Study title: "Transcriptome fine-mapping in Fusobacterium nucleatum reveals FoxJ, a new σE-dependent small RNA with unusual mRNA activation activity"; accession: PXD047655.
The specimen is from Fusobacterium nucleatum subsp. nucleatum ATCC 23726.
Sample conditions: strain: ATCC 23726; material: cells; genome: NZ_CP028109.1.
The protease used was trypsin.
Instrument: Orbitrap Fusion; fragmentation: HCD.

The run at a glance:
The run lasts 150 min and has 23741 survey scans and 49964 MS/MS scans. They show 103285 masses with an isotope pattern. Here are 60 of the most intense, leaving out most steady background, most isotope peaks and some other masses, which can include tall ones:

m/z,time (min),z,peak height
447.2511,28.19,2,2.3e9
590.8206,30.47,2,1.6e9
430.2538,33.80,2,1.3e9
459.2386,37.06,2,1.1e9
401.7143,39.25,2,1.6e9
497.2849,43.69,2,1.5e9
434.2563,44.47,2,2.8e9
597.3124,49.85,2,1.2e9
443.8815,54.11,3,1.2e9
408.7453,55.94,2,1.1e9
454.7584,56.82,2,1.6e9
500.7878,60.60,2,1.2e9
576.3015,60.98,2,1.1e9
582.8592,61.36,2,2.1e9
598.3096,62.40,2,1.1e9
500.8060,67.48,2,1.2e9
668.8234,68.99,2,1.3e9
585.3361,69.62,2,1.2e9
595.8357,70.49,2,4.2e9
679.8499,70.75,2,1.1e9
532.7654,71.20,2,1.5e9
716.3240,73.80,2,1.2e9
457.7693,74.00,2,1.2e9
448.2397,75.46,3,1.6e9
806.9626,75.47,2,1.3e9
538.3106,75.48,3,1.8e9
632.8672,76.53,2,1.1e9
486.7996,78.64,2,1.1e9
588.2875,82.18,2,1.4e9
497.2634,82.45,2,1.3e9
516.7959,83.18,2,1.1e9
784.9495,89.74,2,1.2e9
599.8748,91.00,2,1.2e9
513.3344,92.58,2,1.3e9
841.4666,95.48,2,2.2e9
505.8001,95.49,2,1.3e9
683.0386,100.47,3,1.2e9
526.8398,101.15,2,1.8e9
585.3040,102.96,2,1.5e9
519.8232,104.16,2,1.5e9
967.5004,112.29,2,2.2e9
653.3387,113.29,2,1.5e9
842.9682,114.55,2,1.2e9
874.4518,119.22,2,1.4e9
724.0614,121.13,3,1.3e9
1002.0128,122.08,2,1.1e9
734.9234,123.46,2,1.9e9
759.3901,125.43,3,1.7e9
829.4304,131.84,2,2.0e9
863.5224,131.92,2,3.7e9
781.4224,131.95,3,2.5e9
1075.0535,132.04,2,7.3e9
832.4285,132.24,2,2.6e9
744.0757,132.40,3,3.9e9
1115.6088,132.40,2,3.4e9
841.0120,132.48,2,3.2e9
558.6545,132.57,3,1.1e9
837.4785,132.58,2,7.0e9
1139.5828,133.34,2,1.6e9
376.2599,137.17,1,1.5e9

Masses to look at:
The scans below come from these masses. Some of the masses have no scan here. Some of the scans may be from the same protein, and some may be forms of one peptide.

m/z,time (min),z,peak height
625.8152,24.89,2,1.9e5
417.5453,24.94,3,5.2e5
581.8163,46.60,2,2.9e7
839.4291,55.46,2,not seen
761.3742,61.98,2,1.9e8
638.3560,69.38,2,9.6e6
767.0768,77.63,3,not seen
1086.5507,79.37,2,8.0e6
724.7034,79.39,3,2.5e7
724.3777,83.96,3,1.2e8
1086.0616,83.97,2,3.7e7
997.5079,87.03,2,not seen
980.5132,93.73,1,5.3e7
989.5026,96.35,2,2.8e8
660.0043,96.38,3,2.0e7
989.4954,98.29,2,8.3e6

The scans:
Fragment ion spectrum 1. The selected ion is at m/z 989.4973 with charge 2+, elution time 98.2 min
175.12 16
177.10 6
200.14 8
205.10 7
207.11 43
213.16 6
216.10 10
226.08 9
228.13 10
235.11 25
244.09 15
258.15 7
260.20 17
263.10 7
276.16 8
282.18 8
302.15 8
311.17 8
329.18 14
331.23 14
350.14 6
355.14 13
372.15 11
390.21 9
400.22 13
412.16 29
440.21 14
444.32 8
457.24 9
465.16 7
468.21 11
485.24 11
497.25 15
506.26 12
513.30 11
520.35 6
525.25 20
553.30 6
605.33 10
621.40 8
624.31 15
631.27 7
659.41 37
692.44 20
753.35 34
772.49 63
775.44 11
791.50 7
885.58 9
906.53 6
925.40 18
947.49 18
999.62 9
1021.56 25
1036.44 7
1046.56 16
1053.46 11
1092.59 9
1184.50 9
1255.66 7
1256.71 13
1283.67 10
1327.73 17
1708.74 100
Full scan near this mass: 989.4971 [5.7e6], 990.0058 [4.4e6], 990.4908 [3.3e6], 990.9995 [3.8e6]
Interpreted peaks: 276.16 -> y2 +EK; 506.26 -> y4 +MV; 605.33 -> y5 +V; 775.44 -> y7 +GI; 947.49 -> y9 +GD; 1046.56 -> y10 +V; 1327.73 -> y13 +PAI; 205.10 -> b2 +GF; 258.15 -> y2-18; 177.10 -> a2
Candidates:
1. GFGSTNSPAIVGDGIVMVEK, probability 90%

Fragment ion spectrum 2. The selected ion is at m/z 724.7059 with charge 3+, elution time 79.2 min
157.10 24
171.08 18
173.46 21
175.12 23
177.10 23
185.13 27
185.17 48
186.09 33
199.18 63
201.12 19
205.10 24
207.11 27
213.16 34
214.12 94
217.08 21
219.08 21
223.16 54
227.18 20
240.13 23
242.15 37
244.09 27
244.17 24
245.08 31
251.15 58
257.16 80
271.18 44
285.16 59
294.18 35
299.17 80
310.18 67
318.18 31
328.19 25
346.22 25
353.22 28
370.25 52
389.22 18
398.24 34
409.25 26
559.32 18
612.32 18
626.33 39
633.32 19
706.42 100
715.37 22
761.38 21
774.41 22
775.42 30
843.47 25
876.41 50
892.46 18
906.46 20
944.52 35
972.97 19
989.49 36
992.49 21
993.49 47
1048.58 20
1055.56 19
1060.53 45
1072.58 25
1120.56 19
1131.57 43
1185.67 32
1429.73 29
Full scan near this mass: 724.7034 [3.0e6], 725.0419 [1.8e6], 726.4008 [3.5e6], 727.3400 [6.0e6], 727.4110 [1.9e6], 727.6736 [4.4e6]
Interpreted peaks: 310.18 -> y2 +YK; 409.25 -> y3 +V; 706.42 -> y6 +PTV; 843.47 -> y7 +H; 944.52 -> y8 +T; 1072.58 -> y9 +Q; 1185.67 -> y10 +I; 1429.73 -> y12 +N(deam)E; 715.37 -> y12(2+); 157.10 -> b2 +VG; 214.12 -> b3 +G; 285.16 -> b4 +A; 398.24 -> b5 +L; 1055.56 -> y9-17; 257.16 -> a4; 370.25 -> a5; 186.09 -> internal GGA; 242.15 -> internal GAL; 299.17 -> internal GGAL; 328.19 -> internal LVD
Candidates:
1. VGGALVDMN(deam)EIQTHPTVVYK, probability 98%

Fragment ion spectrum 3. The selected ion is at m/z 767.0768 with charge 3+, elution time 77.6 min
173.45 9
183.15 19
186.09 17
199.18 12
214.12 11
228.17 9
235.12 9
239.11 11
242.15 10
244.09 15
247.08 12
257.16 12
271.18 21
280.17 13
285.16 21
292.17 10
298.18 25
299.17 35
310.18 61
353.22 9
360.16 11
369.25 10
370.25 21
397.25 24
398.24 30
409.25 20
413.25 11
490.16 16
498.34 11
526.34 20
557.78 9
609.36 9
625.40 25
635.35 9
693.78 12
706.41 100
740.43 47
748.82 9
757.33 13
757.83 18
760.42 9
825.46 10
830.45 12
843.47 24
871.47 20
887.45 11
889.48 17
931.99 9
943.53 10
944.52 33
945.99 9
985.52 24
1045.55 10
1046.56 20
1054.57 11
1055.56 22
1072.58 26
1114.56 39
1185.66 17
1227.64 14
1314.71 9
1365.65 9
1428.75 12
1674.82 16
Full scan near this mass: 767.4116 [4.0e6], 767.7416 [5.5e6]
Compared with scan 2, this peptide measures about 127.11 Da heavier. The peaks in common include scan 2's y2, y3, y6, y7, y8, y9 and y10.
Interpreted peaks: 310.18 -> y2 +YK; 409.25 -> y3 +V; 609.36 -> y5 +TV; 706.41 -> y6 +P; 843.47 -> y7 +H; 944.52 -> y8 +T; 1072.58 -> y9 +Q; 1185.66 -> y10 +I; 1314.71 -> y11 +E; 1428.75 -> y12 +N; 1674.82 -> y14 +DM; 887.45 -> y15(2+) +V; 228.17 -> b2 +KV; 413.25 -> b5 +GGA; 526.34 -> b6 +L; 625.40 -> b7 +V; 740.43 -> b8 +D; 871.47 -> b9 +M; 985.52 -> b10 +N; 1114.56 -> b11 +E; 557.78 -> b11(2+); 1227.64 -> b12 +I; 945.99 -> b18(2+); 292.17 -> y2-18; 825.46 -> y7-18; 1054.57 -> y9-18; 1055.56 -> y9-17; 498.34 -> a6; 186.09 -> internal GGA; 214.12 -> internal VGG; 235.12 -> internal HP; 239.11 -> internal TH; 242.15 -> internal IQ; 244.09 -> internal NE; 247.08 -> internal DM; 280.17 -> internal PTV-18; 285.16 -> internal VGGA; 298.18 -> internal PTV; 299.17 -> internal GGAL; 397.25 -> internal PTVV; 490.16 -> internal DMNE
Candidates:
1. KVGGALVDMNEIQTHPTVVYK, probability 99%

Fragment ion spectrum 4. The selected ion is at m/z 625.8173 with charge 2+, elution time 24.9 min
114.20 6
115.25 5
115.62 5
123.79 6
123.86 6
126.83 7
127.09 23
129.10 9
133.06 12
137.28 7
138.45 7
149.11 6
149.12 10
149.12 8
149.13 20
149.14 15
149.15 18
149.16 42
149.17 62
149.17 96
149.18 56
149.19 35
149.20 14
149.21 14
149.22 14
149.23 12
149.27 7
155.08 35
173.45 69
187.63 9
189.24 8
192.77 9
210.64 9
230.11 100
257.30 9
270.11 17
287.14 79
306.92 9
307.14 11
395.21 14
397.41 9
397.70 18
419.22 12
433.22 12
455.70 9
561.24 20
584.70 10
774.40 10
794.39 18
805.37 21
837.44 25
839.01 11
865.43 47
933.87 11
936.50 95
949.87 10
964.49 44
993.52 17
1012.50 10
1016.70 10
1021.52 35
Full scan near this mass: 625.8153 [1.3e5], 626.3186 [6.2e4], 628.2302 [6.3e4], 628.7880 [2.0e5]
Interpreted peaks: 133.06 -> y1 +N; 230.11 -> y2 +P; 287.14 -> y3 +G; 395.21 -> b3 +THR; 794.39 -> b8; 397.70 -> b8(2+); 865.43 -> b9 +A; 433.22 -> b9(2+); 964.49 -> b10 +V; 1021.52 -> b11 +G; 270.11 -> y3-17; 837.44 -> a9; 936.50 -> a10; 993.52 -> a11
Candidates:
1. THRPTGGSAVGPN, probability 99%

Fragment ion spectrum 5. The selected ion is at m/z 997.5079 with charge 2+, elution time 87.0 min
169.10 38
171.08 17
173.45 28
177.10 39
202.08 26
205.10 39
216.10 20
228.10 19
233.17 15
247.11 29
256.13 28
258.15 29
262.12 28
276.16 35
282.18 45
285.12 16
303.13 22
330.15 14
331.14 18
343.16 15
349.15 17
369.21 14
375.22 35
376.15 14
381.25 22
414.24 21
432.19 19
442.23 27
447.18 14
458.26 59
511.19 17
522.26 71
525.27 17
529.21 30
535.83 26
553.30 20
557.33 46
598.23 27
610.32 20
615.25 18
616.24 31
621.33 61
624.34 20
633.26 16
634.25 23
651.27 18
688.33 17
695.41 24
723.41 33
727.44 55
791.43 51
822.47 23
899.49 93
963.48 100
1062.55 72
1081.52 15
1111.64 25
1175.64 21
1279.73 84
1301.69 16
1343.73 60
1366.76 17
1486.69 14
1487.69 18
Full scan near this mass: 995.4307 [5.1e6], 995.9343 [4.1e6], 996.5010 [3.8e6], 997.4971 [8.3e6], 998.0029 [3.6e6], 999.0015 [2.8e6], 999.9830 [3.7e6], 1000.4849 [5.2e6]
Compared with scan 1, this peptide measures about 16.02 Da heavier. Shared peaks include scan 1's b2 and y2. Moved by the same mass: that scan's y13 to 1343.73.
Interpreted peaks: 276.16 -> y2 +EK; 375.22 -> y3 +V; 522.26 -> y4 +M(ox); 621.33 -> y5 +V; 791.43 -> y7 +GI; 963.48 -> y9 +GD; 1062.55 -> y10 +V; 1175.64 -> y11 +I; 1343.73 -> y13 +PA; 205.10 -> b2 +GF; 262.12 -> b3 +G; 349.15 -> b4 +S; 651.27 -> b7 +TNS; 258.15 -> y2-18; 458.26 -> y4-64; 557.33 -> y5-64; 727.44 -> y7-64; 899.49 -> y9-64; 1111.64 -> y11-64; 1279.73 -> y13-64; 1366.76 -> y14-64; 331.14 -> b4-18; 432.19 -> b5-18; 633.26 -> b7-18; 634.25 -> b7-17; 177.10 -> a2; 256.13 -> internal SPA; 282.18 -> internal PAI; 285.12 -> internal STN-18; 303.13 -> internal STN; 343.16 -> internal GDGI; 369.21 -> internal SPAI; 376.15 -> internal M(ox)VE; 381.25 -> internal PAIV; 553.30 -> internal PAIVGD
Candidates:
1. GFGSTNSPAIVGDGIVM(ox)VEK, probability 90%

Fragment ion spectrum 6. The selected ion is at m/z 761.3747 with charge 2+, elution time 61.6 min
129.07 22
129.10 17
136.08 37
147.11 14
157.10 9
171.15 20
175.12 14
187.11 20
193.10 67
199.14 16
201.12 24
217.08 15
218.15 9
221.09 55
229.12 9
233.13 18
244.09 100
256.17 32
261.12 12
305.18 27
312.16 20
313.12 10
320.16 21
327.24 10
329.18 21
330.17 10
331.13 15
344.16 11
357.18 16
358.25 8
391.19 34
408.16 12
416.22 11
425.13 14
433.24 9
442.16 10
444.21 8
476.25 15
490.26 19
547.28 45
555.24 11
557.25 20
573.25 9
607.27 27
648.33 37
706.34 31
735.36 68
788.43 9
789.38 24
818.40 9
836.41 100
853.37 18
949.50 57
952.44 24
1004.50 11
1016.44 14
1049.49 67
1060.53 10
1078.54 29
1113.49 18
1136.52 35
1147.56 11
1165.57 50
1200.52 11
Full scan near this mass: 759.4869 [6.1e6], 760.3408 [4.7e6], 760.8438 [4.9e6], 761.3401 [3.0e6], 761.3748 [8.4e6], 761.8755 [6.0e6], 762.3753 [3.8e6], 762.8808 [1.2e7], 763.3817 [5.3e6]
Interpreted peaks: 147.11 -> y1 +K; 218.15 -> y2 +A; 305.18 -> y3 +S; 433.24 -> y4 +Q; 490.26 -> y5 +G; 547.28 -> y6 +G; 648.33 -> y7 +T; 735.36 -> y8 +S; 836.41 -> y9 +T; 949.50 -> y10 +L; 1078.54 -> y11 +E; 1165.57 -> y12 +S; 129.07 -> b2 +GA; 244.09 -> b3 +D; 357.18 -> b4 +L; 444.21 -> b5 +S; 573.25 -> b6 +E; 129.10 -> y1-18; 201.12 -> y2-17; 416.22 -> y4-17; 818.40 -> y9-18; 1060.53 -> y11-18; 1147.56 -> y12-18; 555.24 -> b6-18; 329.18 -> a4; 217.08 -> internal SE; 229.12 -> internal DL; 312.16 -> internal LSE-18; 330.17 -> internal LSE; 344.16 -> internal TGGQ
Candidates:
1. GADLSELTSTGGQSAK, probability 50%
2. GADLSEITSTGGQSAK, probability 50%
The I/L forms fit the peaks equally well.
Probable second peptide in the scan: GYVSPYM(ox)VTDSER (2+), giving 175.12 -> y1; 221.09 -> b2; 320.16 -> b3; 391.19 -> y3; 607.27 -> y5; 706.34 -> y6; 853.37 -> y7; 1016.44 -> y8; 1113.49 -> y9; 1200.52 -> y10

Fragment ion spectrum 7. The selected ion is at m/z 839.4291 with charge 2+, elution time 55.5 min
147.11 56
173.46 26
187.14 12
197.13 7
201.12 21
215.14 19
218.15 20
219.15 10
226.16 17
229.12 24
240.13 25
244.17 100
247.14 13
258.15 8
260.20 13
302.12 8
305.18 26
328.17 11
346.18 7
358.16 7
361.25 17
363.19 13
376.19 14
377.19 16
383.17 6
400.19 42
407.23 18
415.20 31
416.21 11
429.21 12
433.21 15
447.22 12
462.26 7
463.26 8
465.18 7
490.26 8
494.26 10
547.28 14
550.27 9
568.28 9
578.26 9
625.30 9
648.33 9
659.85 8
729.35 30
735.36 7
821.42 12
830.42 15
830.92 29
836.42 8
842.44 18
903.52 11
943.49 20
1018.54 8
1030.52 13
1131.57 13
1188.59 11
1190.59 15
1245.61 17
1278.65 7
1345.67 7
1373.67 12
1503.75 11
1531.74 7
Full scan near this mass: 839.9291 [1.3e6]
Interpreted peaks: 147.11 -> y1 +K; 218.15 -> y2 +A; 305.18 -> y3 +S; 490.26 -> y5 +GQ; 547.28 -> y6 +G; 648.33 -> y7 +T; 735.36 -> y8 +S; 836.42 -> y9 +T; 1278.65 -> y13; 400.19 -> b4; 729.35 -> b7 +LSE; 842.44 -> b8 +L; 943.49 -> b9 +T; 1030.52 -> b10 +S; 1131.57 -> b11 +T; 1188.59 -> b12 +G; 1245.61 -> b13 +G; 1373.67 -> b14 +Q; 1531.74 -> b16 +SA; 201.12 -> y2-17; 416.21 -> y4-17; 383.17 -> b4-17; 1345.67 -> a14; 1503.75 -> a16; 830.42 -> prec-18(2+); 830.92 -> prec-17(2+); 187.14 -> internal LT-28; 197.13 -> internal LT-18; 215.14 -> internal LT; 229.12 -> internal DL
Candidates:
1. RGADLSELTSTGGQSAK, probability 50%
2. RGADLSEITSTGGQSAK, probability 50%
The I/L forms fit the peaks equally well.

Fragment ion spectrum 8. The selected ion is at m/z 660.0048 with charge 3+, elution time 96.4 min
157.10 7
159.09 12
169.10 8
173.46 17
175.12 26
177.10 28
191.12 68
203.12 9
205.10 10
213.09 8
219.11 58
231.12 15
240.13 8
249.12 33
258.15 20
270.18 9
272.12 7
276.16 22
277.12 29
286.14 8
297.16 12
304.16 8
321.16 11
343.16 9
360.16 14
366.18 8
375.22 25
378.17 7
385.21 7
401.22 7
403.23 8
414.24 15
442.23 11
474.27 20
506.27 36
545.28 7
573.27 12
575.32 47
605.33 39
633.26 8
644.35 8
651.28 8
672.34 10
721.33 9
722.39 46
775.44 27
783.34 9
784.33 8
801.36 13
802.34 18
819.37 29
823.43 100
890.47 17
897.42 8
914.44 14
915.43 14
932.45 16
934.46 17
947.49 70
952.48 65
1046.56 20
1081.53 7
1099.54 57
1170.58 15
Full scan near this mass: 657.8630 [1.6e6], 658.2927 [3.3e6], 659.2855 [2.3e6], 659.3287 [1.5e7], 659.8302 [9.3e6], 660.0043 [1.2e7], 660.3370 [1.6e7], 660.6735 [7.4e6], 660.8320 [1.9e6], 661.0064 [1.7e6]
The same neutral mass as scan 1, in a different charge state, but 2 min earlier. The peaks in common include scan 1's b2, y2, y4, y5, y7, y9 and y10.
Interpreted peaks: 276.16 -> y2 +EK; 375.22 -> y3 +V; 506.27 -> y4 +M; 605.33 -> y5 +V; 775.44 -> y7 +GI; 890.47 -> y8 +D; 947.49 -> y9 +G; 1046.56 -> y10 +V; 205.10 -> b2 +GF; 651.28 -> b7; 819.37 -> b9 +PA; 932.45 -> b10 +I; 258.15 -> y2-18; 952.48 -> y19-17(2+); 633.26 -> b7-18; 801.36 -> b9-18; 802.34 -> b9-17; 914.44 -> b10-18; 915.43 -> b10-17; 177.10 -> a2; 270.18 -> internal IVG; 272.12 -> internal VGD; 286.14 -> internal DGI; 343.16 -> internal GDGI; 360.16 -> internal MVE; 385.21 -> internal IVGD; 401.22 -> internal GIVM
Candidates:
1. GFGSTNSPAIVGDGIVMVEK, probability 99%

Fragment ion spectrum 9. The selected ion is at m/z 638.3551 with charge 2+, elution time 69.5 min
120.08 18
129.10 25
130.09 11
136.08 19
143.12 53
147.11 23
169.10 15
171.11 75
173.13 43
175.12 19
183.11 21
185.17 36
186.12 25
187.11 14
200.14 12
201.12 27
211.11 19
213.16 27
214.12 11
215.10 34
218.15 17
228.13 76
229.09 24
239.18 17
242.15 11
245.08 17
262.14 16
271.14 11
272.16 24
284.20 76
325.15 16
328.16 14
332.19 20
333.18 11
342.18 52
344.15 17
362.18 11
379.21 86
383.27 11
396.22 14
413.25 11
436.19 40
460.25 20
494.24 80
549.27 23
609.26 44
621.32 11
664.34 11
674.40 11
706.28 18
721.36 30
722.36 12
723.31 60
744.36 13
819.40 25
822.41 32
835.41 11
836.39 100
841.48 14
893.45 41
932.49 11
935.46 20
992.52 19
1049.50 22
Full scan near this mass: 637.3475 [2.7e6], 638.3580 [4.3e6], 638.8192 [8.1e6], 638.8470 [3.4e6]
Interpreted peaks: 147.11 -> y1 +K; 218.15 -> y2 +A; 332.19 -> y3 +N; 460.25 -> y5 +GA; 664.34 -> y7 +GF; 721.36 -> y8 +G; 822.41 -> y9 +T; 893.45 -> y10 +A; 992.52 -> y11 +V; 171.11 -> b2 +AV; 284.20 -> b3 +I; 383.27 -> b4 +V; 129.10 -> y1-18; 130.09 -> y1-17; 200.14 -> y2-18; 201.12 -> y2-17; 143.12 -> a2; 272.16 -> internal VAT; 120.08 -> F immonium
Candidates:
1. AVIVATGGFGANAK, probability 99%
Probable second peptide in the scan: LNNVLNNDFGR (2+), giving 175.12 -> y1; 228.13 -> b2; 342.18 -> b3; 379.21 -> y3; 494.24 -> y4; 835.41 -> y7

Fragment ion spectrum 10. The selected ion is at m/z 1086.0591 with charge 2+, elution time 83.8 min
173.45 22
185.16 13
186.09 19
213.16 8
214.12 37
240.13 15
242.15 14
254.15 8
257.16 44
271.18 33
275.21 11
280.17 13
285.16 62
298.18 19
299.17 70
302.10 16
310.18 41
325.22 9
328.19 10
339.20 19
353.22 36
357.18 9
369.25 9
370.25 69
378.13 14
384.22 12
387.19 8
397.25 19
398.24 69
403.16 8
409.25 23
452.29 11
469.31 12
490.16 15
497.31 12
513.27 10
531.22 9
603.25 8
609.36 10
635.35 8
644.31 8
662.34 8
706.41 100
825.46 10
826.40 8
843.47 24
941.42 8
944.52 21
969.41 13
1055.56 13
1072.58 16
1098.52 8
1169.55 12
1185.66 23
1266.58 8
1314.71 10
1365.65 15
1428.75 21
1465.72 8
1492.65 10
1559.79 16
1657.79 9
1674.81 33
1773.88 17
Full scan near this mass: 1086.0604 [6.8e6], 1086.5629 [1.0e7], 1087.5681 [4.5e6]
Against scan 2, the neutral mass is about 0.99 Da lighter. The peaks in common include that scan's b5, y2, y3, y6, y7, y8, y9 and y10. Moved by the same mass: that scan's y12 to 1428.75.
Interpreted peaks: 310.18 -> y2 +YK; 409.25 -> y3 +V; 609.36 -> y5 +TV; 706.41 -> y6 +P; 843.47 -> y7 +H; 944.52 -> y8 +T; 1072.58 -> y9 +Q; 1185.66 -> y10 +I; 1314.71 -> y11 +E; 1428.75 -> y12 +N; 1559.79 -> y13 +M; 1674.81 -> y14 +D; 1773.88 -> y15 +V; 214.12 -> b3 +VGG; 285.16 -> b4 +A; 398.24 -> b5 +L; 497.31 -> b6 +V; 1465.72 -> b14; 825.46 -> y7-18; 1055.56 -> y9-17; 1657.79 -> y14-17; 257.16 -> a4; 370.25 -> a5; 469.31 -> a6; 185.16 -> internal LV-28; 186.09 -> internal GGA; 213.16 -> internal LV; 242.15 -> internal IQ; 280.17 -> internal PTV-18; 298.18 -> internal PTV; 299.17 -> internal GGAL; 328.19 -> internal LVD; 357.18 -> internal NEI; 397.25 -> internal PTVV; 490.16 -> internal DMNE
Candidates:
1. VGGALVDMNEIQTHPTVVYK, probability 99%

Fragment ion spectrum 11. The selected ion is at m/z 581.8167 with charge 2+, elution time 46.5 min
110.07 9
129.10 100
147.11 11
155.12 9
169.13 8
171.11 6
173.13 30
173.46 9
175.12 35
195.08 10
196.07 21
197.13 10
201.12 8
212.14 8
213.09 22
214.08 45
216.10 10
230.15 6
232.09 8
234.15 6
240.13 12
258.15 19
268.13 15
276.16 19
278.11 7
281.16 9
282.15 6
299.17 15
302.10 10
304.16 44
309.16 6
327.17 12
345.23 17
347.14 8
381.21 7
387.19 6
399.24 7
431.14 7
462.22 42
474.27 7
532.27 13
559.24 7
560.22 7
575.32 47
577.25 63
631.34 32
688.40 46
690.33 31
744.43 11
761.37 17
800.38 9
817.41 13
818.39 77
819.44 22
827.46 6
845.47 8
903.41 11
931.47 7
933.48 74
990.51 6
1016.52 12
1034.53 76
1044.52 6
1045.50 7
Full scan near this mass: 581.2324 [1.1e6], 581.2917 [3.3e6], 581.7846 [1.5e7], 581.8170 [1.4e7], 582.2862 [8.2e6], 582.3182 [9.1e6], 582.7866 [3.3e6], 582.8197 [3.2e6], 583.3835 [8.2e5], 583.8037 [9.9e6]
Interpreted peaks: 175.12 -> y1 +R; 345.23 -> y3 +AV; 474.27 -> y4 +E; 575.32 -> y5 +T; 688.40 -> y6 +I; 819.44 -> y7 +M; 933.48 -> y8 +N; 1034.53 -> y9 +T; 230.15 -> b2 +KT; 1016.52 -> y9-18; 212.14 -> b2-18; 327.17 -> b3-17; 347.14 -> internal TNM
Candidates:
1. KTNMITEAVR, probability 99%

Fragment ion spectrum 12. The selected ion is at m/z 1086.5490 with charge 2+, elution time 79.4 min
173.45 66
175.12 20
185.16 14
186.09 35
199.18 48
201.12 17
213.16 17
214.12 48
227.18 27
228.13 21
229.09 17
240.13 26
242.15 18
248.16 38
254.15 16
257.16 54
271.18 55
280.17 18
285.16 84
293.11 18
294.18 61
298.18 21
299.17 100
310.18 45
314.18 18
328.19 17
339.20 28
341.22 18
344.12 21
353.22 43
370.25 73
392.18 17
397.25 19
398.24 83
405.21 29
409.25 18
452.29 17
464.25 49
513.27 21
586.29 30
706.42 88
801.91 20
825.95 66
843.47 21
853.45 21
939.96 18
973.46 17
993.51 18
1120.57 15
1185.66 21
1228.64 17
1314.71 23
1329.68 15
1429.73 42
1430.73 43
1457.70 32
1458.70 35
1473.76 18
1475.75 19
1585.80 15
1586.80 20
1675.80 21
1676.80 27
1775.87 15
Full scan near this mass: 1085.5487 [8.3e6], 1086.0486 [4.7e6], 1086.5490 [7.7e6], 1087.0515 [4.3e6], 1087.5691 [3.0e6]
The same neutral mass as scan 2, at another charge and at about the same time. The peaks in common include scan 2's b4, b5, y2, y3, y6, y7, y10 and y12.
Interpreted peaks: 310.18 -> y2 +YK; 409.25 -> y3 +V; 706.42 -> y6 +PTV; 843.47 -> y7 +H; 1185.66 -> y10 +IQT; 1314.71 -> y11 +E; 1429.73 -> y12 +N(deam); 1675.80 -> y14 +DM; 214.12 -> b3 +VGG; 285.16 -> b4 +A; 398.24 -> b5 +L; 257.16 -> a4; 370.25 -> a5; 186.09 -> internal GGA; 242.15 -> internal GAL; 280.17 -> internal PTV-18; 298.18 -> internal PTV; 299.17 -> internal GGAL; 328.19 -> internal LVD; 341.22 -> internal GALV; 397.25 -> internal PTVV; 1430.73 -> y12 isotope; 1676.80 -> y14 isotope
Candidates:
1. VGGALVDMN(deam)EIQTHPTVVYK, probability 99%

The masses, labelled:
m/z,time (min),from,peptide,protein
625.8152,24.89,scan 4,THRPTGGSAVGPN,Urocanate reductase (D5RE27)
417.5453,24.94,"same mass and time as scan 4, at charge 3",THRPTGGSAVGPN,Urocanate reductase (D5RE27)
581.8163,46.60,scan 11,KTNMITEAVR,Urocanate reductase (D5RE27)
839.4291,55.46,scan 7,RGADLSELTSTGGQSAK (I or L uncertain),Urocanate reductase (D5RE27)
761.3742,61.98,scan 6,GADLSELTSTGGQSAK (I or L uncertain),Urocanate reductase (D5RE27)
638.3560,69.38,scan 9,AVIVATGGFGANAK,Urocanate reductase (D5RE27)
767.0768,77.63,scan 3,KVGGALVDMNEIQTHPTVVYK,Urocanate reductase (D5RE27)
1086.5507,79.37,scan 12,VGGALVDMN(deam)EIQTHPTVVYK,Urocanate reductase (D5RE27)
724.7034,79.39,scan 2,VGGALVDMN(deam)EIQTHPTVVYK,Urocanate reductase (D5RE27)
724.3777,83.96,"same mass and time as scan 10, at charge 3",VGGALVDMNEIQTHPTVVYK,Urocanate reductase (D5RE27)
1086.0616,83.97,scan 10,VGGALVDMNEIQTHPTVVYK,Urocanate reductase (D5RE27)
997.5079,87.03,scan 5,GFGSTNSPAIVGDGIVM(ox)VEK,Urocanate reductase (D5RE27)
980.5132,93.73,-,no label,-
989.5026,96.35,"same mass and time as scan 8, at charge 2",GFGSTNSPAIVGDGIVMVEK,Urocanate reductase (D5RE27)
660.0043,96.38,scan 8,GFGSTNSPAIVGDGIVMVEK,Urocanate reductase (D5RE27)
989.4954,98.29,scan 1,GFGSTNSPAIVGDGIVMVEK,Urocanate reductase (D5RE27)

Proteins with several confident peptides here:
- Scans 1, 2, 3, 4, 5, 6, 7, 8, 9, 10, 11 and 12: 8 peptides of Urocanate reductase (HMPREF0397_1462, D5RE27). These scans cover residues 233-249, 251-263, 314-327 and 338-387 of its 577 residues.